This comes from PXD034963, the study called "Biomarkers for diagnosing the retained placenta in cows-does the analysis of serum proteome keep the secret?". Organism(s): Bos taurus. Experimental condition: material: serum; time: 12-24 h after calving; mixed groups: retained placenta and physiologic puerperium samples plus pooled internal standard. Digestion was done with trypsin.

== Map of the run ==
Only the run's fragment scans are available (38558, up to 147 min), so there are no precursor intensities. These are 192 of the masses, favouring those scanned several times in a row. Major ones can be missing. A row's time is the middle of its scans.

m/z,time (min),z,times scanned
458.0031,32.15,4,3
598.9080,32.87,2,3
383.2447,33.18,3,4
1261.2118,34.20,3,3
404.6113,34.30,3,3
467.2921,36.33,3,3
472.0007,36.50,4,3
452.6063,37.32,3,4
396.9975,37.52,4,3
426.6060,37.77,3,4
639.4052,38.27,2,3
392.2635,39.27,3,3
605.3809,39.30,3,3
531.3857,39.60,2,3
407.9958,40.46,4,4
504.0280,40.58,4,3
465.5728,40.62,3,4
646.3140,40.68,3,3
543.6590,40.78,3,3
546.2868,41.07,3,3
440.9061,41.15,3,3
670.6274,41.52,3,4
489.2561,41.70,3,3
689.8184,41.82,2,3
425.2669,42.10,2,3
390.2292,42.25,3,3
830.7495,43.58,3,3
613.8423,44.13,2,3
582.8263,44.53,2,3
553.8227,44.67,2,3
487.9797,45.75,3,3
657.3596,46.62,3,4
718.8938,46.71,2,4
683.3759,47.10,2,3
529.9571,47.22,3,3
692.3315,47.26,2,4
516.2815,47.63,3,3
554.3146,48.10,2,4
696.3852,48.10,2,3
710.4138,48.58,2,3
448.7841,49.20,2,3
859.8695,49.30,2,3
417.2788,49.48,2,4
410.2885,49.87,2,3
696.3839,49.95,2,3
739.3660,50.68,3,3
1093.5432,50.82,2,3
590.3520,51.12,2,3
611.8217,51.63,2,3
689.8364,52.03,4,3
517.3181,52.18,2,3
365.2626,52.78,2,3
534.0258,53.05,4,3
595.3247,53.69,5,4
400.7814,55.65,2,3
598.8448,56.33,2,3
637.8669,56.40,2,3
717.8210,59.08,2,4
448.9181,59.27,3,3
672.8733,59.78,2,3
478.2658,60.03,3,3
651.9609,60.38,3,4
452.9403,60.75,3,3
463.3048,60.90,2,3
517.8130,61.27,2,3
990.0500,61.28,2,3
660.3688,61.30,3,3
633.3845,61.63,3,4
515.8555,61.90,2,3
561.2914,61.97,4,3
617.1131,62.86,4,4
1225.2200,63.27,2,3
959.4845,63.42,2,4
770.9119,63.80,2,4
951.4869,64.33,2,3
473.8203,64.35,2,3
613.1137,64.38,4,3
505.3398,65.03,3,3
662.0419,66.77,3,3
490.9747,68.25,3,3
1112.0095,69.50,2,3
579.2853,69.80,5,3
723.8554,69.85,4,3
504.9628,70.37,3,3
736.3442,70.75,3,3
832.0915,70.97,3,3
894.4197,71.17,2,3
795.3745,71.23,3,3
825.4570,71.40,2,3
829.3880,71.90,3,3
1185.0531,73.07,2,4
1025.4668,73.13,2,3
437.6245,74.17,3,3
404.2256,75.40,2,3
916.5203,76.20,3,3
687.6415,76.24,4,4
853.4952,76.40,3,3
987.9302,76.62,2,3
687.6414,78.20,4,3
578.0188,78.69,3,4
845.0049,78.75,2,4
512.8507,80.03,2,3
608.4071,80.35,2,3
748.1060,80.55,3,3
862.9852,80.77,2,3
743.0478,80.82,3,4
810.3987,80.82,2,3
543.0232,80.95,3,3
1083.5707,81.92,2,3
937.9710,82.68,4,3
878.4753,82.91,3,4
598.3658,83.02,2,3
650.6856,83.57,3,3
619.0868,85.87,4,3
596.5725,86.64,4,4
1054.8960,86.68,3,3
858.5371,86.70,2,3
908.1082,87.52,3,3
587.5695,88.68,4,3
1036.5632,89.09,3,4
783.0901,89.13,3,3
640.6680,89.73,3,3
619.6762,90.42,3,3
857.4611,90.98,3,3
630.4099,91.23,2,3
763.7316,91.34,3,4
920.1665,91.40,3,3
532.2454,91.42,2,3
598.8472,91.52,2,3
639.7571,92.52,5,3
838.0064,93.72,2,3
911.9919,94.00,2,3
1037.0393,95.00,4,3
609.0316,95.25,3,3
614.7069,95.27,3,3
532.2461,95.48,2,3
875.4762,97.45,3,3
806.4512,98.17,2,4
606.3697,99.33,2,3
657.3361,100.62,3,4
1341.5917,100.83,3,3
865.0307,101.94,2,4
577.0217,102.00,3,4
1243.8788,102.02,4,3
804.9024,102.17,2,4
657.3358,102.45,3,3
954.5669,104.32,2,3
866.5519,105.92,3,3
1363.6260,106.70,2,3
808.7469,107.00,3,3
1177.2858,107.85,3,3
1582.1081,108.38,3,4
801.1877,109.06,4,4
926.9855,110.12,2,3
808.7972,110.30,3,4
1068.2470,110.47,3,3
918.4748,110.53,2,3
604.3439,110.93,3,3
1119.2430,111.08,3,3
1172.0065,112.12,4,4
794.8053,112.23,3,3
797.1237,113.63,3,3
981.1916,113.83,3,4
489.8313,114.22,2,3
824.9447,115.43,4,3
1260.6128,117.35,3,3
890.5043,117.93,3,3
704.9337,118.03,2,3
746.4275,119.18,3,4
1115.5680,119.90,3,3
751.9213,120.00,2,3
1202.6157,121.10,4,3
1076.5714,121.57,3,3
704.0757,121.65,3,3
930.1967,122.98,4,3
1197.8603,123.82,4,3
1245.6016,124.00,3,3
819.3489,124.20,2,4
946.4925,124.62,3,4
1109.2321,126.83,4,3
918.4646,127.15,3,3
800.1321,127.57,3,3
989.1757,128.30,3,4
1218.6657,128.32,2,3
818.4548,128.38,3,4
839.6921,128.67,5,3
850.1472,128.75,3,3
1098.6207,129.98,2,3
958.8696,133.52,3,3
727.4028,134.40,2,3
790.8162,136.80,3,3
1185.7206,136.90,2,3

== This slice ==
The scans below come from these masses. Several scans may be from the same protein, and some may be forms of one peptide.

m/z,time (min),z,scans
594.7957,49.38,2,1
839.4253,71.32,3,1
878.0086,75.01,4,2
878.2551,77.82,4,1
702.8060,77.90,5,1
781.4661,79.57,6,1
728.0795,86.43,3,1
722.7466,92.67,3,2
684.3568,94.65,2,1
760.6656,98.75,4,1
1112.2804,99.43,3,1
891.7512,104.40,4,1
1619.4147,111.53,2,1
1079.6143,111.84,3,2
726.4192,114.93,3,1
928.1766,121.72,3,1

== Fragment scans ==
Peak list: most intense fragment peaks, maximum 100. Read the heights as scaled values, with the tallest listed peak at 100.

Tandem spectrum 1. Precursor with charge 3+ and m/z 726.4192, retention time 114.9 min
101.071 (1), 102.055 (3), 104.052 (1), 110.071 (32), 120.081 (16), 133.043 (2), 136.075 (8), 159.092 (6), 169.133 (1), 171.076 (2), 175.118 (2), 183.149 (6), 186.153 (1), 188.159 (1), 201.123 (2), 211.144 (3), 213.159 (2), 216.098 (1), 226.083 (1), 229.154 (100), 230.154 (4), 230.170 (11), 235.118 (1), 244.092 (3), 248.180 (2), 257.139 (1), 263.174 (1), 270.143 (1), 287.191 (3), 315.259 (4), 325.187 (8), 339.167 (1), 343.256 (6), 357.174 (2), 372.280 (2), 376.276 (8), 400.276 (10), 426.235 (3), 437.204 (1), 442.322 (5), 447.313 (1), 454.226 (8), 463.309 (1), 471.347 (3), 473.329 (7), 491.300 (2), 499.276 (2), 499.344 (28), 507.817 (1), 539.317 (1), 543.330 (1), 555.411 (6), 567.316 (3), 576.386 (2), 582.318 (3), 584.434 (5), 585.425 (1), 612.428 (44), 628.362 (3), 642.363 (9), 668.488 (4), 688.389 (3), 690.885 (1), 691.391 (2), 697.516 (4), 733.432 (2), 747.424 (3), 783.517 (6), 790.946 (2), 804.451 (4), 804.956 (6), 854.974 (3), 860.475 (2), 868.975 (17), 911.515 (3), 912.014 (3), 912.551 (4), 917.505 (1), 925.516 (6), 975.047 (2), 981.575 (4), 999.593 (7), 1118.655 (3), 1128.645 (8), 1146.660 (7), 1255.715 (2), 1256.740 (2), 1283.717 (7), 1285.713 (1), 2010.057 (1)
Assignments:
229.154 → y2 +PL
343.256 → b1 +[TMT6plex]-I
442.322 → b2 +V
555.411 → b3 +L
668.488 → b4 +L
783.517 → b5 +D
912.551 → b6 +E
999.593 → b7 +S
1146.660 → b8 +F
1283.717 → b9 +H
642.363 → b9(2+)
690.885 → b10(2+) +P
747.424 → b11(2+) +L
804.451 → b12(2+) +N
868.975 → b13(2+) +E
925.516 → b14(2+) +L
975.047 → b15(2+) +V
211.144 → y2-18
981.575 → b7-18
1128.645 → b8-18
315.259 → a1
1255.715 → a9
213.159 → int(VL)
216.098 → int(NE-28)
226.083 → int(NE-18)
235.118 → int(HP)
244.092 → int(NE)
325.187 → int(PLN)
339.167 → int(LNE-18)
357.174 → int(LNE)
454.226 → int(PLNE)
567.316 → int(PLNEL)
102.055 → imm(E)
110.071 → imm(H)
120.081 → imm(F)
230.170 → tag ion
691.391 → b10(2+) M+1
804.956 → b12(2+) M+1
Call: [TMT6plex]-IVLLDESFHPLNELVPL - 99%
From: Alpha-2-macroglobulin (A2M, Q7SIH1)

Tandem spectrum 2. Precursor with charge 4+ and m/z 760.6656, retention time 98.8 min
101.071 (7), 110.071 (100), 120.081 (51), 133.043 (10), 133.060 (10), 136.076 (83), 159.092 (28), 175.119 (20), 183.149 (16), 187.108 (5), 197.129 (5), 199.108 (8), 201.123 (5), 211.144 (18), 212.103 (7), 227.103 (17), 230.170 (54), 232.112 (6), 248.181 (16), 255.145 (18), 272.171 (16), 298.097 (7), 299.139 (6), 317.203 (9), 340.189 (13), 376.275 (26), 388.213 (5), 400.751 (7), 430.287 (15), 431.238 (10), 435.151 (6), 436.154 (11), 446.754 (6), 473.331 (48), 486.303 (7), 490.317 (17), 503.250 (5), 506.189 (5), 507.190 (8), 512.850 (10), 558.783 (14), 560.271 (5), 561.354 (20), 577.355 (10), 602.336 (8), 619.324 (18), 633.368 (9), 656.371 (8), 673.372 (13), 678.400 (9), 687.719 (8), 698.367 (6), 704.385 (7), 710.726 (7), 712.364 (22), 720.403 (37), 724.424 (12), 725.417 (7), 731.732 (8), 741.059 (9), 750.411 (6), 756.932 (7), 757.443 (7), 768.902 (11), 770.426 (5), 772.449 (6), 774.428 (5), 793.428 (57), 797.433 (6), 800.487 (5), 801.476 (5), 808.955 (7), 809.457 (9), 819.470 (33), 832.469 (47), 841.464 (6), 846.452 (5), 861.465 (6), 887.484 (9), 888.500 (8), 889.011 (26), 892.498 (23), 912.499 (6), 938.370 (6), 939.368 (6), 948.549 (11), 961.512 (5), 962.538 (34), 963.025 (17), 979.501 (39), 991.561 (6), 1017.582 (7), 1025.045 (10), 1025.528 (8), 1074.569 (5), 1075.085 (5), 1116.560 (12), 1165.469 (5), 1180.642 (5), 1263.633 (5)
Assignments:
175.119 → y1 +R
272.171 → y2 +P
486.303 → y4 +TL
633.368 → y5 +F
720.403 → y6 +S
819.470 → y7 +V
979.501 → y8 +C[Carbamidomethyl]
1116.560 → y9 +H
558.783 → y9(2+)
1263.633 → y10 +F
1025.045 → y15(2+)
1074.569 → y16(2+) +V
317.203 → b1 +[TMT6plex]-S
430.287 → b2 +L
577.355 → b3 +F
678.400 → b4 +T
793.428 → b5 +D
892.498 → b6 +V
991.561 → b7 +V
832.469 → b11(2+)
889.011 → b12(2+) +L
962.538 → b13(2+) +F
687.719 → b14(3+) +H
741.059 → b15(3+) +C[Carbamidomethyl]
255.145 → y2-17
183.149 → int(LP-28)
187.108 → int(VS)
211.144 → int(LP)
298.097 → int(HC[Carbamidomethyl])
602.336 → int(EK[TMT6plex]D)
673.372 → int(AEK[TMT6plex]D)
110.071 → imm(H)
120.081 → imm(F)
133.043 → imm(C(cam))
230.170 → tag ion
Call: [TMT6plex]-SLFTDVVAEK[TMT6plex]DLFHC[Carbamidomethyl]VSFTLPR - 99%
From: Alpha-2-macroglobulin (A2M, Q7SIH1)

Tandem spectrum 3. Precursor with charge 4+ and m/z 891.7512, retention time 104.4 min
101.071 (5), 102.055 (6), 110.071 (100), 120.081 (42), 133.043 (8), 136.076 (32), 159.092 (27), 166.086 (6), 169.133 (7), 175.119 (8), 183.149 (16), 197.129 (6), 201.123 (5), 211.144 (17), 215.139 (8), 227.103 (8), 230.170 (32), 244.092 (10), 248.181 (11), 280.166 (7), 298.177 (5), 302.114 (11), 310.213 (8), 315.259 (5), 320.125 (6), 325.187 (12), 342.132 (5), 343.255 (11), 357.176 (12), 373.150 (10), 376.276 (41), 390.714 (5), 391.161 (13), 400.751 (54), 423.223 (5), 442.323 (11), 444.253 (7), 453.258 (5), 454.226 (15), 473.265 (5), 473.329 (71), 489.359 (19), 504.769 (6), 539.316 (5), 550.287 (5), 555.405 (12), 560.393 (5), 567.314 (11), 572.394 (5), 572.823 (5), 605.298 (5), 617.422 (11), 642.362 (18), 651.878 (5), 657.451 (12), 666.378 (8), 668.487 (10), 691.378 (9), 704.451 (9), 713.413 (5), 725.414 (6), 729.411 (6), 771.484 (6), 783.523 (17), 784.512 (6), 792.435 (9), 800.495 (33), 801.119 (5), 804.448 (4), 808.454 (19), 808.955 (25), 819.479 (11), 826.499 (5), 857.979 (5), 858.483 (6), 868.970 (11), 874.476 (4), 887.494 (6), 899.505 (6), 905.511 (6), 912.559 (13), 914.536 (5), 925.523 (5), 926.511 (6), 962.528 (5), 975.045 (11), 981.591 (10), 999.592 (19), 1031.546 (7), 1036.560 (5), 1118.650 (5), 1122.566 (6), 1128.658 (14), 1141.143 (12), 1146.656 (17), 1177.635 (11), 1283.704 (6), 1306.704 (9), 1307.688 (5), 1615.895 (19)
Against scan 1, the neutral mass is about 1386.74 Da heavier. Recurring here: that scan's b7, b8, b9, b9(2+), b12(2+), b13(2+), b14(2+) and b15(2+). Moved by the same mass: scan 1's y2 to 1615.895 (y12 here).
Assignments:
175.119 → y1 +R
800.495 → y5
400.751 → y5(2+)
1306.704 → y9
1615.895 → y12 +PLV
808.454 → y12(2+)
857.979 → y13(2+) +V
914.536 → y14(2+) +L
1141.143 → y18(2+)
343.255 → b1 +[TMT6plex]-I
442.323 → b2 +V
555.405 → b3 +L
668.487 → b4 +L
783.523 → b5 +D
912.559 → b6 +E
999.592 → b7 +S
1146.656 → b8 +F
1283.704 → b9 +H
642.362 → b9(2+)
804.448 → b12(2+) +PLN
868.970 → b13(2+) +E
925.523 → b14(2+) +L
975.045 → b15(2+) +V
905.511 → y14-18(2+)
981.591 → b7-18
1128.658 → b8-18
315.259 → a1
887.494 → precursor-17(4+)
169.133 → int(VP-28)
183.149 → int(PL-28)
197.129 → int(VP)
211.144 → int(PL)
244.092 → int(NE)
310.213 → int(LVP)
325.187 → int(PLN)
342.132 → int(EDP)
357.176 → int(LNE)
454.226 → int(PLNE)
567.314 → int(PLNEL)
666.378 → int(PLNELV)
102.055 → imm(E)
110.071 → imm(H)
120.081 → imm(F)
136.076 → imm(Y)
230.170 → tag ion
808.955 → y12(2+) M+1
858.483 → y13(2+) M+1
Call: [TMT6plex]-IVLLDESFHPLNELVPLVYVEDPK[TMT6plex]GNR - 99%
From: Alpha-2-macroglobulin (A2M, Q7SIH1)

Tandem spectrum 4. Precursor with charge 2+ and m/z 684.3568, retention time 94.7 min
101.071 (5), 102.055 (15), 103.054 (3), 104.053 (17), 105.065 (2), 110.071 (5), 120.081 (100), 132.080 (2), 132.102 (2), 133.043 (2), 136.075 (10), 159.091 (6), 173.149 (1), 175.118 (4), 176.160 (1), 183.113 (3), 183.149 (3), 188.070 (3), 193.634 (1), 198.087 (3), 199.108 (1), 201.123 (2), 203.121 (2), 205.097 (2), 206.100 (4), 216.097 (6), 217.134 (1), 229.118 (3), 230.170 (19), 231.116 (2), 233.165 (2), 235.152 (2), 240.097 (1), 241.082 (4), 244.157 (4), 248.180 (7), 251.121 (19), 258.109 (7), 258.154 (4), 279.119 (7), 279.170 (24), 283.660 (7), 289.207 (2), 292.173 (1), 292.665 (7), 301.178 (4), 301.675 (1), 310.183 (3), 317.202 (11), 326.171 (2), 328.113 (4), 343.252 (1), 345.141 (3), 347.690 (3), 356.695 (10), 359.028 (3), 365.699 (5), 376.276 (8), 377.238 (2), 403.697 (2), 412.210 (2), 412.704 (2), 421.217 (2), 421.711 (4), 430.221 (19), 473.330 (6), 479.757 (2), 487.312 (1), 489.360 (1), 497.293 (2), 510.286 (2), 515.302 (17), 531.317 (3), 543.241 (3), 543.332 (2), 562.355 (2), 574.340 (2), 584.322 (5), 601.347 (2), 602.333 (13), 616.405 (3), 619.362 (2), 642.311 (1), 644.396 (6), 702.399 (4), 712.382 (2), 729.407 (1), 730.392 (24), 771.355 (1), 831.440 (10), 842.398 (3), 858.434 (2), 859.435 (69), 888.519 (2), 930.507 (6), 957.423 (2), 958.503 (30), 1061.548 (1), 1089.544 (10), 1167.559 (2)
Assignments:
132.102 → y1 +L
279.170 → y2 +F
317.202 → b1 +[TMT6plex]-S
515.302 → b3 +PT
602.333 → b4 +S
730.392 → b5 +Q
859.435 → b6 +E
958.503 → b7 +V
1089.544 → b8 +M
497.293 → b3-18
584.322 → b4-18
712.382 → b5-18
289.207 → a1
487.312 → a3
574.340 → a4
702.399 → a5
831.440 → a6
930.507 → a7
1061.548 → a8
198.087 → int(SQ-18)
199.108 → int(PT)
201.123 → int(EV-28)
203.121 → int(VM-28)
216.097 → int(SQ)
229.118 → int(EV)
231.116 → int(VM)
240.097 → int(QE-18)
258.109 → int(QE)
345.141 → int(SQE)
543.241 → int(PTSQE)
642.311 → int(PTSQEV)
101.071 → imm(Q)
102.055 → imm(E)
104.053 → imm(M)
120.081 → imm(F)
230.170 → tag ion
Call: [TMT6plex]-SPTSQEVMFL - 99%
From: Alpha-2-macroglobulin (A2M, Q7SIH1)

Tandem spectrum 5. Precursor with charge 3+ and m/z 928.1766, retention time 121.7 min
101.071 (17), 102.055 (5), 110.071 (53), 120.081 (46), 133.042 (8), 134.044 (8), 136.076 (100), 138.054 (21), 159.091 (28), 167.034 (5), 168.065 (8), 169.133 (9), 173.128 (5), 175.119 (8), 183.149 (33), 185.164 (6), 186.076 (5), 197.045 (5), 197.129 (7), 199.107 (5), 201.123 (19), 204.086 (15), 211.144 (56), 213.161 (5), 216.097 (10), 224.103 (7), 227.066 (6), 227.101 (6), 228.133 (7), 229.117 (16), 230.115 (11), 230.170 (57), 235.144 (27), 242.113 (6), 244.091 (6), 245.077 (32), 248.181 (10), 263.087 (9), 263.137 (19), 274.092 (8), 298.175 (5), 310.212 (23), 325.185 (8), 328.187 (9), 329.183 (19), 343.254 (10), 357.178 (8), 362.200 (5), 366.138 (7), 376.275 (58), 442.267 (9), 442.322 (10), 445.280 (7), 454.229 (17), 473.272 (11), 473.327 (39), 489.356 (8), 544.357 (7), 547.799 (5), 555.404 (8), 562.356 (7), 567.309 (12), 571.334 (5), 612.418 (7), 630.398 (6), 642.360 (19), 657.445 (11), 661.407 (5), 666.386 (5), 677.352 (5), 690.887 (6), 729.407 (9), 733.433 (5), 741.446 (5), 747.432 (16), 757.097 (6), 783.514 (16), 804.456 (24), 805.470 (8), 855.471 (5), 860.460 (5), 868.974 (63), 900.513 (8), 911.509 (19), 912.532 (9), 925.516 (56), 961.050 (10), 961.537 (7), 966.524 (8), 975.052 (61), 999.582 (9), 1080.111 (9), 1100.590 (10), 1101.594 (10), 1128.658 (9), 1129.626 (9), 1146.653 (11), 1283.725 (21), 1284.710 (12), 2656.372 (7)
Compared with scan 1, the neutral mass is about 605.27 Da heavier. The peaks in common include scan 1's b9, b9(2+), b10(2+), b11(2+), b12(2+), b13(2+), b14(2+) and b15(2+).
Assignments:
134.044 → y1 +D
263.087 → y2 +E
343.254 → b1 +[TMT6plex]-I
442.322 → b2 +V
555.404 → b3 +L
783.514 → b5 +LD
999.582 → b7 +ES
1146.653 → b8 +F
1283.725 → b9 +H
642.360 → b9(2+)
690.887 → b10(2+) +P
747.432 → b11(2+) +L
804.456 → b12(2+) +N
868.974 → b13(2+) +E
925.516 → b14(2+) +L
975.052 → b15(2+) +V
1080.111 → b17(2+) +PL
245.077 → y2-18
1128.658 → b8-18
860.460 → b13-17(2+)
966.524 → b15-17(2+)
310.212 → int(LVP)
325.185 → int(PLN)
357.178 → int(LNE)
454.229 → int(PLNE)
473.272 → int(PLVY)
567.309 → int(PLNEL)
666.386 → int(PLNELV)
102.055 → imm(E)
110.071 → imm(H)
120.081 → imm(F)
136.076 → imm(Y)
230.170 → tag ion
Call: [TMT6plex]-IVLLDESFHPLNELVPLVYVED - 99%
From: Alpha-2-macroglobulin (A2M, Q7SIH1)

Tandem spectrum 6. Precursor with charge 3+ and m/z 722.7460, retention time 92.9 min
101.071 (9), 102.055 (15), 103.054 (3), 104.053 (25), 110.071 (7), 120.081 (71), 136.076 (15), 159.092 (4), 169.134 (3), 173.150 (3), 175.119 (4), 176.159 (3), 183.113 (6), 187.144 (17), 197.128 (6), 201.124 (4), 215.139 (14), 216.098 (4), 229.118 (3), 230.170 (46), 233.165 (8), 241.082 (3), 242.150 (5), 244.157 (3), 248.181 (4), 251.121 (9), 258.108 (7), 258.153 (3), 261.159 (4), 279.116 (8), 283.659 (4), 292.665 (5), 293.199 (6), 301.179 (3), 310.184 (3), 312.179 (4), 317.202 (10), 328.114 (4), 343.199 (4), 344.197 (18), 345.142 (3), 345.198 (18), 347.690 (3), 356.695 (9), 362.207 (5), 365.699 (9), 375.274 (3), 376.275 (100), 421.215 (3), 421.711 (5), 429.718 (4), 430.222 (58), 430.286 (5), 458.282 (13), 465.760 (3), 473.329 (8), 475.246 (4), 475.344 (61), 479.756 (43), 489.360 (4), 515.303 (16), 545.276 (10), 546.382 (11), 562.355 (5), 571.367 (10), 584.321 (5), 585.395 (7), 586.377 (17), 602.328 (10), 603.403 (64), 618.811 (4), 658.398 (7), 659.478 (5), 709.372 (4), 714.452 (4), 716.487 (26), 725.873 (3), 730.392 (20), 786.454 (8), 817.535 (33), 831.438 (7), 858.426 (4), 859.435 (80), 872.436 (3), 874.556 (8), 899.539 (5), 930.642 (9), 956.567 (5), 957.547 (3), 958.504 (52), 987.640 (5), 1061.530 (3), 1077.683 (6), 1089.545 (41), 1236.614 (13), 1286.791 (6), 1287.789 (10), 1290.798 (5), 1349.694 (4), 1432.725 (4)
Compared with scan 4, this peptide measures about 798.52 Da heavier. Shared peaks include that scan's b1, b3, b4, b5, b6, b7 and b8. Moved by the same mass: scan 4's y2 to 1077.683 (y7 here).
Assignments:
376.275 → y1 +K[TMT6plex]
475.344 → y2 +V
603.403 → y3 +Q
716.487 → y4 +I
817.535 → y5 +T
1077.683 → y7 +FL
317.202 → b1 +[TMT6plex]-S
515.303 → b3 +PT
602.328 → b4 +S
730.392 → b5 +Q
859.435 → b6 +E
958.504 → b7 +V
1089.545 → b8 +M
1236.614 → b9 +F
1349.694 → b10 +L
585.395 → y3-18
586.377 → y3-17
584.321 → b4-18
1432.725 → b11-18
831.438 → a6
187.144 → int(LT-28)
197.128 → int(LT-18)
201.124 → int(EV-28)
215.139 → int(LT)
216.098 → int(SQ)
229.118 → int(EV)
233.165 → int(FL-28)
242.150 → int(IQ)
251.121 → int(MF-28)
258.108 → int(QE)
261.159 → int(FL)
279.116 → int(MF)
343.199 → int(TIQ)
344.197 → int(FLT-18)
345.142 → int(SQE)
362.207 → int(FLT)
101.071 → imm(Q)
102.055 → imm(E)
104.053 → imm(M)
120.081 → imm(F)
230.170 → tag ion
Call: [TMT6plex]-SPTSQEVMFLTIQVK[TMT6plex] - 99%
From: Alpha-2-macroglobulin (A2M, Q7SIH1)
Probable second peptide in the scan: [TMT6plex]-DILSQLGIK[TMT6plex] [z=2] - b2 458.282, y2 489.360, y3 546.382, b3 571.367, b4 658.398, b5 786.454, y6 874.556, b6 899.539, b7 956.567, y7 987.640

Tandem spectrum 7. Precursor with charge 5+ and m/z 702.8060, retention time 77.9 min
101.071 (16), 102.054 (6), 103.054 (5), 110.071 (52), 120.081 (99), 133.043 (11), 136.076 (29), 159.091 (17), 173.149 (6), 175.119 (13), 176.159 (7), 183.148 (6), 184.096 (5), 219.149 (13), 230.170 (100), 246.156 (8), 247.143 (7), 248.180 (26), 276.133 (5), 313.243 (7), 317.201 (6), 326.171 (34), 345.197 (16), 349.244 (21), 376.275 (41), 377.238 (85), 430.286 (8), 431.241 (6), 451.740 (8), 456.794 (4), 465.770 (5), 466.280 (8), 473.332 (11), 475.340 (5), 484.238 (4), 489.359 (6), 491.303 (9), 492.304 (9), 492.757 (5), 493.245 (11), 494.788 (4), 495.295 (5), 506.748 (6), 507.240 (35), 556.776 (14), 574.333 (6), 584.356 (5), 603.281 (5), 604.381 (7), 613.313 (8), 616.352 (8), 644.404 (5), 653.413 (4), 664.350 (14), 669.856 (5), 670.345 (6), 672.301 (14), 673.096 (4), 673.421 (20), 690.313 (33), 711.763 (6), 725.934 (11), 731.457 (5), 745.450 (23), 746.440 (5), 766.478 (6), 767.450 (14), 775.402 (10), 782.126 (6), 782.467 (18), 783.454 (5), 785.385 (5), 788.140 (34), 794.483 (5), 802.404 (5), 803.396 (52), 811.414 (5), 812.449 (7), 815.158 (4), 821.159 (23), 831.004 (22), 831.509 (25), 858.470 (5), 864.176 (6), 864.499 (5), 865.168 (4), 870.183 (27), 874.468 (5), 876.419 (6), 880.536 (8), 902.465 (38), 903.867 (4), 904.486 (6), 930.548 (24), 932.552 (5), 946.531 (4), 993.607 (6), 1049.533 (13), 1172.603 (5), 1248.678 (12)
Assignments:
376.275 → y1 +K[TMT6plex]
475.340 → y2 +V
930.548 → y6
644.404 → y7(2+) +K[TMT6plex]
725.934 → y8(2+) +Y
831.004 → y10(2+) +PI
673.421 → y11(3+) +K[TMT6plex]
711.763 → y12(3+) +D
745.450 → y13(3+) +T
788.140 → y14(3+) +Q
821.159 → y15(3+) +V
870.183 → y16(3+) +F
345.197 → b1 +[TMT6plex]-N[Deamidated]
603.281 → b3 +EE
690.313 → b4 +S
803.396 → b5 +L
902.465 → b6 +V
1049.533 → b7 +F
672.301 → b4-18
785.385 → b5-18
317.201 → a1
775.402 → a5
874.468 → a6
584.356 → int(K[TMT6plex]PE)
101.071 → imm(Q)
102.054 → imm(E)
120.081 → imm(F)
136.076 → imm(Y)
230.170 → tag ion
831.509 → y10(2+) M+1
Call: [TMT6plex]-N[Deamidated]EESLVFVQTDK[TMT6plex]PIYK[TMT6plex]PEQTVK[TMT6plex] - 99%
From: Alpha-2-macroglobulin (A2M, Q7SIH1)

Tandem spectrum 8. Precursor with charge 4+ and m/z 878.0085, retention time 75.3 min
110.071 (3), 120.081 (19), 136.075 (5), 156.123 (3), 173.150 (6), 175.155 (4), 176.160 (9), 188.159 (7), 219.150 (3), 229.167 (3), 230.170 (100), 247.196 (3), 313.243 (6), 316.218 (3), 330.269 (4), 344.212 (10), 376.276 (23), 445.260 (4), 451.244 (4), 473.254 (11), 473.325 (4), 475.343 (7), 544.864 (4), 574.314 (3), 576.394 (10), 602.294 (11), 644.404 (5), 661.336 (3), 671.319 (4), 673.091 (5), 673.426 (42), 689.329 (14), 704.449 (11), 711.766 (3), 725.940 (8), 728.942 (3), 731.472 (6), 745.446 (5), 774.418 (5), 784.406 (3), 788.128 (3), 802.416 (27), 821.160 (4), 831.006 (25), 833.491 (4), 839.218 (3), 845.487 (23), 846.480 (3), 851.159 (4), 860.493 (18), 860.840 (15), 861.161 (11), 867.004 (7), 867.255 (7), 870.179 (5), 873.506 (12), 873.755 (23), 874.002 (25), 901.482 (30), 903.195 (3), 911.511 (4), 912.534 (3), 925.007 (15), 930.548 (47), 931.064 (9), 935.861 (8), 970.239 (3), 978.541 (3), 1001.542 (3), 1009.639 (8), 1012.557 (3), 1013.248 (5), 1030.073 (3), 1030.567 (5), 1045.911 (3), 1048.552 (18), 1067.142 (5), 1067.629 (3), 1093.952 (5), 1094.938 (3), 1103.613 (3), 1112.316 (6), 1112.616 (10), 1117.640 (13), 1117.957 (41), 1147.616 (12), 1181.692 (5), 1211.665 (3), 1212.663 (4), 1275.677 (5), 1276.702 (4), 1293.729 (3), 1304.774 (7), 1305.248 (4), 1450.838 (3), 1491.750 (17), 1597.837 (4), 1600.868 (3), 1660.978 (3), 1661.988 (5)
Compared with scan 7, the neutral mass is about 0.99 Da lighter. Recurring here: scan 7's y8(2+), y10(2+), y11(3+), y12(3+), y13(3+), y14(3+), y15(3+) and y16(3+). Moved by the same mass: that scan's b1 to 344.212, b3 to 602.294, b4 to 689.329, b5 to 802.416, b6 to 901.482.
Assignments:
376.276 → y1 +K[TMT6plex]
475.343 → y2 +V
576.394 → y3 +T
704.449 → y4 +Q
833.491 → y5 +E
930.548 → y6 +P
644.404 → y7(2+) +K[TMT6plex]
725.940 → y8(2+) +Y
1660.978 → y10 +PI
831.006 → y10(2+)
1009.639 → y11(2+) +K[TMT6plex]
673.426 → y11(3+)
1067.142 → y12(2+) +D
711.766 → y12(3+)
745.446 → y13(3+) +T
1181.692 → y14(2+) +Q
788.128 → y14(3+)
821.160 → y15(3+) +V
1304.774 → y16(2+) +F
870.179 → y16(3+)
903.195 → y17(3+) +V
344.212 → b1 +[TMT6plex]-N
473.254 → b2 +E
602.294 → b3 +E
689.329 → b4 +S
802.416 → b5 +L
901.482 → b6 +V
1048.552 → b7 +F
1147.616 → b8 +V
1275.677 → b9 +Q
1491.750 → b11 +TD
925.007 → b12(2+) +K[TMT6plex]
1030.073 → b14(2+) +PI
860.493 → b16(3+) +YK[TMT6plex]
935.861 → b18(3+) +PE
978.541 → b19(3+) +Q
912.534 → y6-18
671.319 → b4-18
784.406 → b5-18
316.218 → a1
445.260 → a2
661.336 → a4
774.418 → a5
873.506 → precursor-18(4+)
873.755 → precursor-17(4+)
120.081 → imm(F)
136.075 → imm(Y)
230.170 → tag ion
874.002 → precursor-17(4+) M+1
1030.567 → b14(2+) M+1
1661.988 → y10 M+1
Call: [TMT6plex]-NEESLVFVQTDK[TMT6plex]PIYK[TMT6plex]PEQTVK[TMT6plex] - 99%
From: Alpha-2-macroglobulin (A2M, Q7SIH1)

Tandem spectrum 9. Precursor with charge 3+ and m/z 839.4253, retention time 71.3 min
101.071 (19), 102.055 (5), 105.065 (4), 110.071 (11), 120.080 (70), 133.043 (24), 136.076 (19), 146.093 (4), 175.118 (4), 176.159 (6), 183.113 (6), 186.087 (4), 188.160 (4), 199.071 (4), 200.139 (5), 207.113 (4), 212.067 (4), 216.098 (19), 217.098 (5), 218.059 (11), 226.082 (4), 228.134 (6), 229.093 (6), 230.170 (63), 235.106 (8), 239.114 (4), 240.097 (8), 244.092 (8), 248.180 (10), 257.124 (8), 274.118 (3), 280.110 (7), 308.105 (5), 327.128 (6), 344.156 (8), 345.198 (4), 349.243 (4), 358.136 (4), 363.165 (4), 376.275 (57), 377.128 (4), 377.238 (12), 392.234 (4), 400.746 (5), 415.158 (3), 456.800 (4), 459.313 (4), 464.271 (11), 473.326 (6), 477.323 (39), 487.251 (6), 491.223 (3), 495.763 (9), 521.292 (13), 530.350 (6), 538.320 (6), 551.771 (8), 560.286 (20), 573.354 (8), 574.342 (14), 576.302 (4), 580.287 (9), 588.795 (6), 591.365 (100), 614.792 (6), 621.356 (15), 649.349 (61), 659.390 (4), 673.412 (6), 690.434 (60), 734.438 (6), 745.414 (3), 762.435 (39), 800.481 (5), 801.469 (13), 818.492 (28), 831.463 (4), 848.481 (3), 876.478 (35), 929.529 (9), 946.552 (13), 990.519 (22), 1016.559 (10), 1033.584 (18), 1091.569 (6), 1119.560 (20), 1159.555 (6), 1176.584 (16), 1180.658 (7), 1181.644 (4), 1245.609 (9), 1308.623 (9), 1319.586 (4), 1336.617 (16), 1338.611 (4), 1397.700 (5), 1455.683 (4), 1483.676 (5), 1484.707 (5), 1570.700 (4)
Assignments:
376.275 → y1 +K[TMT6plex]
477.323 → y2 +T
591.365 → y3 +N
690.434 → y4 +V
818.492 → y5 +Q
946.552 → y6 +Q
1033.584 → y7 +S
1180.658 → y8 +F
1397.700 → y10 +GC[Carbamidomethyl]
377.238 → b1 +[TMT6plex]-F
464.271 → b2 +S
521.292 → b3 +G
649.349 → b4 +Q
762.435 → b5 +L
876.478 → b6 +N
990.519 → b7 +N
1119.560 → b8 +E
1176.584 → b9 +G
1336.617 → b10 +C[Carbamidomethyl]
1483.676 → b11 +F
459.313 → y2-18
573.354 → y3-18
574.342 → y3-17
673.412 → y4-17
800.481 → y5-18
801.469 → y5-17
400.746 → y5-18(2+)
929.529 → y6-17
1016.559 → y7-17
745.414 → b5-17
1159.555 → b9-17
1319.586 → b10-17
349.243 → a1
621.356 → a4
734.438 → a5
848.481 → a6
1091.569 → a8
1308.623 → a10
1455.683 → a11
186.087 → int(GQ)
200.139 → int(LN-28)
207.113 → int(FS-28)
216.098 → int(SQ)
217.098 → int(FS-18)
218.059 → int(GC[Carbamidomethyl])
226.082 → int(NE-18)
228.134 → int(LN)
229.093 → int(NN)
235.106 → int(FS)
244.092 → int(NE)
257.124 → int(QQ)
280.110 → int(C[Carbamidomethyl]F-28)
308.105 → int(C[Carbamidomethyl]F)
344.156 → int(SQQ)
358.136 → int(NNE)
363.165 → int(FSQ)
415.158 → int(NNEG)
491.223 → int(FSQQ)
101.071 → imm(Q)
102.055 → imm(E)
120.080 → imm(F)
133.043 → imm(C(cam))
230.170 → tag ion
Call: [TMT6plex]-FSGQLNNEGC[Carbamidomethyl]FSQQVNTK[TMT6plex] - 99%
From: a variant or close relative of Alpha-2-macroglobulin (A2M, Q7SIH1)

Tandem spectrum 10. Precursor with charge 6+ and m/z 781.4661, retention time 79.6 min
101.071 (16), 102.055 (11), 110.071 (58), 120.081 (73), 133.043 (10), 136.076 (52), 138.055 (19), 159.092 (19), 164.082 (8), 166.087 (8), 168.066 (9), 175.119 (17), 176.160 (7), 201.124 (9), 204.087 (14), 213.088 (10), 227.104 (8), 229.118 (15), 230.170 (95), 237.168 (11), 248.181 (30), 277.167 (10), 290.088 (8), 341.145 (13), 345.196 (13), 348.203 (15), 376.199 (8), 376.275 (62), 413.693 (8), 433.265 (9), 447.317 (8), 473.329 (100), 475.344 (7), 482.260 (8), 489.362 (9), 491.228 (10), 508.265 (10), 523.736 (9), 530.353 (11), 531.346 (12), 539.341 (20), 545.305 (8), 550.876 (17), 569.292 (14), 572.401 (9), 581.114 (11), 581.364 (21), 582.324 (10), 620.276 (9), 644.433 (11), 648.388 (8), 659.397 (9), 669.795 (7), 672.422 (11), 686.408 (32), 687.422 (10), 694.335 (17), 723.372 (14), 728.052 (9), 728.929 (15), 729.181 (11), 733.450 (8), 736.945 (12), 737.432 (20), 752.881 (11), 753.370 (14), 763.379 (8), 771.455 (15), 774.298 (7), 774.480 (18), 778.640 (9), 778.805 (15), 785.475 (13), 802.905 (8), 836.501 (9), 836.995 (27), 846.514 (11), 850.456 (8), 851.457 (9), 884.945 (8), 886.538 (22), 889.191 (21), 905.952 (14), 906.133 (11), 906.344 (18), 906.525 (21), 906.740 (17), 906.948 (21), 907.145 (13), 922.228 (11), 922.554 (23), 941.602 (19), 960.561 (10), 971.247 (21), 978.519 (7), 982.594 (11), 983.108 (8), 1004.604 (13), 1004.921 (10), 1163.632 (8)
Assignments:
175.119 → y1 +R
982.594 → y12(2+)
774.480 → y13(3+) +K[TMT6plex]
846.514 → y15(3+) +TD
889.191 → y16(3+) +Q
922.228 → y17(3+) +V
971.247 → y18(3+) +F
550.876 → b6(2+)
672.422 → b8(2+) +NE
736.945 → b9(2+) +E
836.995 → b11(2+) +SL
886.538 → b12(2+) +V
771.455 → b10-18(2+)
101.071 → imm(Q)
102.055 → imm(E)
120.081 → imm(F)
136.076 → imm(Y)
230.170 → tag ion
Call: [TMT6plex]-TTVLVK[TMT6plex]NEESLVFVQTDK[TMT6plex]PIYK[TMT6plex]PEQTVK[TMT6plex]FR with an M+1 precursor - 70%
From: Alpha-2-macroglobulin (A2M, Q7SIH1), if the peptide is right

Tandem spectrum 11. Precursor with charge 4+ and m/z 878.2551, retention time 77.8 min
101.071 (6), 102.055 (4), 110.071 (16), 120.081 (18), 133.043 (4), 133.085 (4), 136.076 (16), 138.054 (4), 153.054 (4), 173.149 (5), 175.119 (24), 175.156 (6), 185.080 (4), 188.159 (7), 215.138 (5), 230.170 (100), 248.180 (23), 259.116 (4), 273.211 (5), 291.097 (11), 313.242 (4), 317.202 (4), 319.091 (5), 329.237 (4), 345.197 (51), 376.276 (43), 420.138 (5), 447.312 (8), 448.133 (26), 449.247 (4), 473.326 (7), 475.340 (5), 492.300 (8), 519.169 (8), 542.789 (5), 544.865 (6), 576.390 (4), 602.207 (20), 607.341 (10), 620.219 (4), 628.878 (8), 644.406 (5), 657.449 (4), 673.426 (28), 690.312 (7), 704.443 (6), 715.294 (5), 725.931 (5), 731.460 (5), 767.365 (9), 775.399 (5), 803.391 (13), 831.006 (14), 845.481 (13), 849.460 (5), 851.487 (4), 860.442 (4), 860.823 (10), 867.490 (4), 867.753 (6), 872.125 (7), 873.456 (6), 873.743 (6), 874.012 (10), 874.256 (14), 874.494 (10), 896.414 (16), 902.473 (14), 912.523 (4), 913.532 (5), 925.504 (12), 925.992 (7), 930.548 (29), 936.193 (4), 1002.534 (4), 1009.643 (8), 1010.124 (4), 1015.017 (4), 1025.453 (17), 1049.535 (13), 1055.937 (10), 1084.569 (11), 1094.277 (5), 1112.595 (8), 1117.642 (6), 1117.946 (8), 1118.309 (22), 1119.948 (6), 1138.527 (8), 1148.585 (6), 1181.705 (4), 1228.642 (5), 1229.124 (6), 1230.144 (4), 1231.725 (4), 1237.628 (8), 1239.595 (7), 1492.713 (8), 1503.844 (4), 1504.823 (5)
The same neutral mass as scan 7, in a different charge state and at about the same time. Recurring here: that scan's b7, y1, y2, y6, y7(2+), y8(2+), y10(2+) and y11(3+).
Assignments:
376.276 → y1 +K[TMT6plex]
475.340 → y2 +V
576.390 → y3 +T
704.443 → y4 +Q
930.548 → y6 +PE
644.406 → y7(2+) +K[TMT6plex]
725.931 → y8(2+) +Y
831.006 → y10(2+) +PI
1009.643 → y11(2+) +K[TMT6plex]
673.426 → y11(3+)
1181.705 → y14(2+) +QTD
1055.937 → y21(3+)
345.197 → b1 +[TMT6plex]-N[Deamidated]
690.312 → b4 +EES
803.391 → b5 +L
902.473 → b6 +V
1049.535 → b7 +F
1148.585 → b8 +V
1492.713 → b11 +QTD
925.504 → b12(2+) +K[TMT6plex]
860.823 → b16(3+)
936.193 → b18(3+) +PE
912.523 → y6-18
913.532 → y6-17
317.202 → a1
775.399 → a5
873.743 → precursor-18(4+)
874.012 → precursor-17(4+)
731.460 → int(K[TMT6plex]PIY)
101.071 → imm(Q)
102.055 → imm(E)
120.081 → imm(F)
136.076 → imm(Y)
230.170 → tag ion
874.256 → precursor-17(4+) M+1
Call: [TMT6plex]-N[Deamidated]EESLVFVQTDK[TMT6plex]PIYK[TMT6plex]PEQTVK[TMT6plex] - 99%
From: Alpha-2-macroglobulin (A2M, Q7SIH1)

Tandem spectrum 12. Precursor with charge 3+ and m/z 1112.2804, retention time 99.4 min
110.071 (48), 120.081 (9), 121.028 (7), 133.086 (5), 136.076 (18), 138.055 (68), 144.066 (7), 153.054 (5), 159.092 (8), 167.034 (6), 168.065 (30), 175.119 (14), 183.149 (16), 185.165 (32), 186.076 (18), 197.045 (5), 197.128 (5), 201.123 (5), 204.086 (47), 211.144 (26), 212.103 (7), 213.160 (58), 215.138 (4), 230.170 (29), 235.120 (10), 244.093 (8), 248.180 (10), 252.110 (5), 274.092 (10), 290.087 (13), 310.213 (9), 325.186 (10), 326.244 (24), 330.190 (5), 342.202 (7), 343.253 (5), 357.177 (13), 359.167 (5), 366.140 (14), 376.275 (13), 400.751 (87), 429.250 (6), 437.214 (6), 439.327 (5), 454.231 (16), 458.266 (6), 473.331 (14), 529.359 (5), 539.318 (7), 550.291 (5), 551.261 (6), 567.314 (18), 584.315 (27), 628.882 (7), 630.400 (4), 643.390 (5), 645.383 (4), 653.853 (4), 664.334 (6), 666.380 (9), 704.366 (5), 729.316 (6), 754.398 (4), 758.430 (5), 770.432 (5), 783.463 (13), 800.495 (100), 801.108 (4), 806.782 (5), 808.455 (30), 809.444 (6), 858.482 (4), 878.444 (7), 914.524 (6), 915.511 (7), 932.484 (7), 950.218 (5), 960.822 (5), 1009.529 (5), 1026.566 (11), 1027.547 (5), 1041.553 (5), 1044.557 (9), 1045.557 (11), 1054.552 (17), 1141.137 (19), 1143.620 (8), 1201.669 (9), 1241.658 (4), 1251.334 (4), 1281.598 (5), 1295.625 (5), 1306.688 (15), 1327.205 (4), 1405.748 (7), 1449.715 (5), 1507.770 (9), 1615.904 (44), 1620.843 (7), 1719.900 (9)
Relative to scan 3, this peptide measures about 229.16 Da lighter. Recurring here: that scan's y1, y5, y5(2+), y9, y12, y12(2+), y14(2+) and y18(2+). Shifted by that mass: that scan's b2 to 213.160, b3 to 326.244, b4 to 439.327, b7 to 770.432, b9 to 1054.552.
Assignments:
175.119 → y1 +R
800.495 → y5
400.751 → y5(2+)
915.511 → y6 +D
458.266 → y6(2+)
1044.557 → y7 +E
1143.620 → y8 +V
1306.688 → y9 +Y
653.853 → y9(2+)
1405.748 → y10 +V
1615.904 → y12 +PL
808.455 → y12(2+)
914.524 → y14(2+) +LV
1141.137 → y18(2+)
213.160 → b2 +IV
326.244 → b3 +L
439.327 → b4 +L
770.432 → b7 +DES
1054.552 → b9 +FH
1507.770 → b13
754.398 → b13(2+)
1620.843 → b14 +L
1719.900 → b15 +V
783.463 → y5-17
1026.566 → y7-18
1027.547 → y7-17
567.314 → b10-18(2+)
1201.669 → b21-18(2+)
185.165 → a2
183.149 → int(PL-28)
197.128 → int(VP)
211.144 → int(PL)
235.120 → int(HP)
244.093 → int(NE)
310.213 → int(LVP)
325.186 → int(PLN)
342.202 → int(LLD)
357.177 → int(LNE)
454.231 → int(PLNE)
666.380 → int(PLNELV)
110.071 → imm(H)
120.081 → imm(F)
136.076 → imm(Y)
230.170 → tag ion
1045.557 → y7 M+1
Call: IVLLDESFHPLNELVPLVYVEDPK[TMT6plex]GNR - 99%
From: Alpha-2-macroglobulin (A2M, Q7SIH1)

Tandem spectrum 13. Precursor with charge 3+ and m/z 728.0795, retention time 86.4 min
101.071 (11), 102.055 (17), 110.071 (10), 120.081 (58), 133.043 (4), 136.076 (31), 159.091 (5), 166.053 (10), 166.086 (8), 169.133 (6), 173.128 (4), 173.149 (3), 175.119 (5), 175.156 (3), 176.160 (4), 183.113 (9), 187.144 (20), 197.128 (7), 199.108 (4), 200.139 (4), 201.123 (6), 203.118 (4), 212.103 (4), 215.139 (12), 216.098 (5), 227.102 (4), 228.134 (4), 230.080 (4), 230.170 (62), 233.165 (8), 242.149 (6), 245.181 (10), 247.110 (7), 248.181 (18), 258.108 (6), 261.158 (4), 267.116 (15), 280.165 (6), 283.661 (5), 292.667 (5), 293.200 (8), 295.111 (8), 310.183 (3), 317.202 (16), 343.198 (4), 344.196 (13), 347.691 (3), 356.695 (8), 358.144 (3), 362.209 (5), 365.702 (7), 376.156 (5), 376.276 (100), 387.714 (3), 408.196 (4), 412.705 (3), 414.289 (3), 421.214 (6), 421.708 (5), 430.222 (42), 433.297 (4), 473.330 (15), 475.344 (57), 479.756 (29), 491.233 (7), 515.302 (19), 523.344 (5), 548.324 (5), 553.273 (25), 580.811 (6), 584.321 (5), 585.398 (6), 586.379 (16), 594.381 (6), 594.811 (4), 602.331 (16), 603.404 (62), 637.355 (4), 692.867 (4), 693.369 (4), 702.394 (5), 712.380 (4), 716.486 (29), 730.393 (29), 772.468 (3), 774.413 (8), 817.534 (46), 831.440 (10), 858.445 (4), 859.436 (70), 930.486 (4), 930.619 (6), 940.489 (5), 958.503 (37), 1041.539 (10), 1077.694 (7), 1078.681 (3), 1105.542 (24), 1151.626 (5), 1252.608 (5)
Relative to scan 6, the neutral mass is about 16.00 Da heavier. Recurring here: scan 6's b6, b7, y1, y2, y3, y4, y5 and y7. Moved by the same mass: that scan's b8 to 1105.542, b9 to 1252.608.
Assignments:
376.276 → y1 +K[TMT6plex]
475.344 → y2 +V
603.404 → y3 +Q
716.486 → y4 +I
817.534 → y5 +T
930.619 → y6 +L
1077.694 → y7 +F
317.202 → b1 +[TMT6plex]-S
515.302 → b3 +PT
602.331 → b4 +S
730.393 → b5 +Q
859.436 → b6 +E
958.503 → b7 +V
1105.542 → b8 +M[Oxidation]
1252.608 → b9 +F
586.379 → y3-17
584.321 → b4-18
712.380 → b5-18
940.489 → b7-18
1041.539 → b8-64
702.394 → a5
831.440 → a6
187.144 → int(LT-28)
197.128 → int(LT-18)
199.108 → int(PT)
200.139 → int(QV-28)
215.139 → int(LT)
216.098 → int(SQ)
228.134 → int(QV)
233.165 → int(FL-28)
242.149 → int(IQ)
247.110 → int(VM[Oxidation])
258.108 → int(QE)
261.158 → int(FL)
267.116 → int(M[Oxidation]F-28)
295.111 → int(M[Oxidation]F)
343.198 → int(TIQ)
344.196 → int(FLT-18)
358.144 → int(EVM[Oxidation]-18)
362.209 → int(FLT)
376.156 → int(EVM[Oxidation])
408.196 → int(M[Oxidation]FL)
101.071 → imm(Q)
102.055 → imm(E)
120.081 → imm(F)
230.170 → tag ion
Call: [TMT6plex]-SPTSQEVM[Oxidation]FLTIQVK[TMT6plex] - 99%
From: Alpha-2-macroglobulin (A2M, Q7SIH1)

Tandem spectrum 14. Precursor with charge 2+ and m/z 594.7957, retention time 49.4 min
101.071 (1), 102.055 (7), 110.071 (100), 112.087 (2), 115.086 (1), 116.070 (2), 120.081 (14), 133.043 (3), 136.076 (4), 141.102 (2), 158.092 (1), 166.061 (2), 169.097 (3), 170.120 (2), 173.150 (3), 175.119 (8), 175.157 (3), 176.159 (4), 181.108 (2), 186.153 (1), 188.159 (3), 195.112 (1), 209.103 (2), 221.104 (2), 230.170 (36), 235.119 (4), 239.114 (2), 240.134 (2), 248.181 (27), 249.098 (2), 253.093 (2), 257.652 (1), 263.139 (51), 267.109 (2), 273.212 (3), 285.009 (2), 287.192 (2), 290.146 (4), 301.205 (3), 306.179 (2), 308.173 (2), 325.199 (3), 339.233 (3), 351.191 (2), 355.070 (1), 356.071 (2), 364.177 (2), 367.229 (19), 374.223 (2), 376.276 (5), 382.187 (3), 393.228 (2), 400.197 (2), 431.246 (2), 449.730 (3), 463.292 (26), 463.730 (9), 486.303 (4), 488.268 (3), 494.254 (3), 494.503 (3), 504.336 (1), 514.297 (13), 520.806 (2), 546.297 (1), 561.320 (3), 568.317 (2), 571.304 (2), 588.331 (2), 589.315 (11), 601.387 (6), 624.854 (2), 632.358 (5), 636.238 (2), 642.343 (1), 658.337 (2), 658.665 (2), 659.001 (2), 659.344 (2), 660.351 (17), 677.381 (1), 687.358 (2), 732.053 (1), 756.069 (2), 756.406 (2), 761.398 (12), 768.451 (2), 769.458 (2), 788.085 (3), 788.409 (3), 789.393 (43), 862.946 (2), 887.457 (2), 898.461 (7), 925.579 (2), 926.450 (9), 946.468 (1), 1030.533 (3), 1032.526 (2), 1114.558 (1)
Assignments:
263.139 → y2 +PF
400.197 → y3 +H
287.192 → b1 +[TMT6plex]-G
374.223 → b2 +S
431.246 → b3 +G
488.268 → b4 +G
589.315 → b5 +T
660.351 → b6 +A
789.393 → b7 +E
926.450 → b8 +H
463.730 → b8(2+)
382.187 → y3-18
571.304 → b5-18
642.343 → b6-18
561.320 → a5
632.358 → a6
761.398 → a7
898.461 → a8
235.119 → int(HP)
239.114 → int(EH-28)
249.098 → int(EH-18)
267.109 → int(EH)
102.055 → imm(E)
110.071 → imm(H)
120.081 → imm(F)
230.170 → tag ion
Call: [TMT6plex]-GSGGTAEHPF - 99%
From: Alpha-2-macroglobulin (A2M, Q7SIH1)

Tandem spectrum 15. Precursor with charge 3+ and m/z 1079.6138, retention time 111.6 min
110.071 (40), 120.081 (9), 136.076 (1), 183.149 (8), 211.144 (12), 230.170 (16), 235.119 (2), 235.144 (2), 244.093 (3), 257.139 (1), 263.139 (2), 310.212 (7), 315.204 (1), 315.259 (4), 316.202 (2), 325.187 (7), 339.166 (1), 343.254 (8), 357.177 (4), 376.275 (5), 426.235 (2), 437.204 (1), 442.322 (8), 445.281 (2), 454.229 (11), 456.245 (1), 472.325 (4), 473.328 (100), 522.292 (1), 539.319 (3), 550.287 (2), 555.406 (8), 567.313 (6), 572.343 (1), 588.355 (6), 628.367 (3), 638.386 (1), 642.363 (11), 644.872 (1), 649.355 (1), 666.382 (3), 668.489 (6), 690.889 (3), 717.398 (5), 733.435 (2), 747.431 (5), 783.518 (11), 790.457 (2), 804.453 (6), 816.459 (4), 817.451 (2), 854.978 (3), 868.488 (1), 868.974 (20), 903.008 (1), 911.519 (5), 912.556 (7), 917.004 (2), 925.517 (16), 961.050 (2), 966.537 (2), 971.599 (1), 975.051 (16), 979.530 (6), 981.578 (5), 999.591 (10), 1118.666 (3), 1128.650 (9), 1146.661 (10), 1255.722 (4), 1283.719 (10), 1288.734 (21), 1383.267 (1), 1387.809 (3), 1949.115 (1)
Relative to scan 3, this peptide measures about 327.16 Da lighter. Shared peaks include that scan's b7, b8, b9, b9(2+), b12(2+), b13(2+), b14(2+) and b15(2+). Shifted by that mass, divided by the ion's charge: that scan's y5 to 473.328 (y2 here), y9 to 979.530 (y6 here), y12 to 1288.734 (y9 here), y12(2+) to 644.872 (y9(2+) here).
Assignments:
376.275 → y1 +K[TMT6plex]
473.328 → y2 +P
588.355 → y3 +D
717.398 → y4 +E
816.459 → y5 +V
979.530 → y6 +Y
1288.734 → y9 +PLV
644.872 → y9(2+)
1387.809 → y10 +V
343.254 → b1 +[TMT6plex]-I
442.322 → b2 +V
555.406 → b3 +L
668.489 → b4 +L
783.518 → b5 +D
912.556 → b6 +E
999.591 → b7 +S
1146.661 → b8 +F
1283.719 → b9 +H
642.363 → b9(2+)
690.889 → b10(2+) +P
747.431 → b11(2+) +L
804.453 → b12(2+) +N
868.974 → b13(2+) +E
925.517 → b14(2+) +L
975.051 → b15(2+) +V
981.578 → b7-18
1128.650 → b8-18
917.004 → b14-17(2+)
966.537 → b15-17(2+)
315.259 → a1
971.599 → a7
1118.666 → a8
1255.722 → a9
183.149 → int(PL-28)
211.144 → int(PL)
235.119 → int(HP)
235.144 → int(VY-28)
244.093 → int(NE)
263.139 → int(VY)
310.212 → int(LVP)
325.187 → int(PLN)
339.166 → int(LNE-18)
357.177 → int(LNE)
454.229 → int(PLNE)
456.245 → int(NELV)
567.313 → int(PLNEL)
572.343 → int(PLVYV)
666.382 → int(PLNELV)
110.071 → imm(H)
120.081 → imm(F)
136.076 → imm(Y)
230.170 → tag ion
Call: [TMT6plex]-IVLLDESFHPLNELVPLVYVEDPK[TMT6plex] - 99%
From: Alpha-2-macroglobulin (A2M, Q7SIH1)

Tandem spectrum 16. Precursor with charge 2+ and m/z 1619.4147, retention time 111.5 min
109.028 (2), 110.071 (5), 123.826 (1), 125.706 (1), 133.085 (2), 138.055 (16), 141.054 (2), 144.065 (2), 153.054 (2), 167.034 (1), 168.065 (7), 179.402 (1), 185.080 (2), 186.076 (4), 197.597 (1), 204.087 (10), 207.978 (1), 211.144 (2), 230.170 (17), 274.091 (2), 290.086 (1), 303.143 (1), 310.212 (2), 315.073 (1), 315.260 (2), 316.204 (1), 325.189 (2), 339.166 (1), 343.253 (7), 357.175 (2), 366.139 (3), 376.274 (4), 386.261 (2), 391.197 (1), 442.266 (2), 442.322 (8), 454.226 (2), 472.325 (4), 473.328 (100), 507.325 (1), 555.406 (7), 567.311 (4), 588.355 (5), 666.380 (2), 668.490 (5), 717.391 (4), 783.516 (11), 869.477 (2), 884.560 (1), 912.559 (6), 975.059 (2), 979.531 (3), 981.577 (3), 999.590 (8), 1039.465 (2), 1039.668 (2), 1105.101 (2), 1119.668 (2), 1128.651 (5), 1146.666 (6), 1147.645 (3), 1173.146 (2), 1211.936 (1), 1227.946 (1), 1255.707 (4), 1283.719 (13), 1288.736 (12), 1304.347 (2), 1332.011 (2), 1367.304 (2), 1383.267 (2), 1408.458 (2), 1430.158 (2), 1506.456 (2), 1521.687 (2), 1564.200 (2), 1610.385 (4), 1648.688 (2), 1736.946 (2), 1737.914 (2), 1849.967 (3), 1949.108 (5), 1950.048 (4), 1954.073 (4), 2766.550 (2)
Assignments:
376.274 → y1 +K[TMT6plex]
473.328 → y2 +P
588.355 → y3 +D
717.391 → y4 +E
979.531 → y6 +YV
1288.736 → y9 +PLV
343.253 → b1 +[TMT6plex]-I
442.322 → b2 +V
555.406 → b3 +L
668.490 → b4 +L
783.516 → b5 +D
912.559 → b6 +E
999.590 → b7 +S
1146.666 → b8 +F
1283.719 → b9 +H
1736.946 → b13
1949.108 → b15 +LV
975.059 → b15(2+)
981.577 → b7-18
1128.651 → b8-18
315.260 → a1
884.560 → a6
1610.385 → precursor-17(2+)
211.144 → int(PL)
310.212 → int(LVP)
325.189 → int(PLN)
339.166 → int(LNE-18)
357.175 → int(LNE)
454.226 → int(PLNE)
567.311 → int(PLNEL)
666.380 → int(PLNELV)
110.071 → imm(H)
230.170 → tag ion
Call: [TMT6plex]-IVLLDESFHPLNELVPLVYVEDPK[TMT6plex] with an M+1 precursor - 98%
From: Alpha-2-macroglobulin (A2M, Q7SIH1)

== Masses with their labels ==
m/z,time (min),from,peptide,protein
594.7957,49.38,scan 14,[TMT6plex]-GSGGTAEHPF,A2M
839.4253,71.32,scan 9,[TMT6plex]-FSGQLNNEGC[Carbamidomethyl]FSQQVNTK[TMT6plex],a variant or close relative of A2M
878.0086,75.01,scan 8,[TMT6plex]-NEESLVFVQTDK[TMT6plex]PIYK[TMT6plex]PEQTVK[TMT6plex],A2M
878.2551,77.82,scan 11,[TMT6plex]-N[Deamidated]EESLVFVQTDK[TMT6plex]PIYK[TMT6plex]PEQTVK[TMT6plex],A2M
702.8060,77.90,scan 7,[TMT6plex]-N[Deamidated]EESLVFVQTDK[TMT6plex]PIYK[TMT6plex]PEQTVK[TMT6plex],A2M
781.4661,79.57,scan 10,[TMT6plex]-TTVLVK[TMT6plex]NEESLVFVQTDK[TMT6plex]PIYK[TMT6plex]PEQTVK[TMT6plex]FR with an M+1 precursor (uncertain),"A2M, if the peptide is right"
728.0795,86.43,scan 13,[TMT6plex]-SPTSQEVM[Oxidation]FLTIQVK[TMT6plex],A2M
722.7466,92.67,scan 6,[TMT6plex]-SPTSQEVMFLTIQVK[TMT6plex],A2M
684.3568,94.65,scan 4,[TMT6plex]-SPTSQEVMFL,A2M
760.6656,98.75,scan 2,[TMT6plex]-SLFTDVVAEK[TMT6plex]DLFHC[Carbamidomethyl]VSFTLPR,A2M
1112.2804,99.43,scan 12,IVLLDESFHPLNELVPLVYVEDPK[TMT6plex]GNR,A2M
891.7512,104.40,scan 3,[TMT6plex]-IVLLDESFHPLNELVPLVYVEDPK[TMT6plex]GNR,A2M
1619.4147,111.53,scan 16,[TMT6plex]-IVLLDESFHPLNELVPLVYVEDPK[TMT6plex] with an M+1 precursor,A2M
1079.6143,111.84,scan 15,[TMT6plex]-IVLLDESFHPLNELVPLVYVEDPK[TMT6plex],A2M
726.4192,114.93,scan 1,[TMT6plex]-IVLLDESFHPLNELVPL,A2M
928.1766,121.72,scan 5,[TMT6plex]-IVLLDESFHPLNELVPLVYVED,A2M

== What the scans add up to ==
- Scans 1, 2, 3, 4, 5, 6, 7, 8, 9, 11, 12, 13, 14, 15 and 16: 10 peptides of Alpha-2-macroglobulin (A2M, Q7SIH1) or of its close relatives. Scan 10 may belong here too.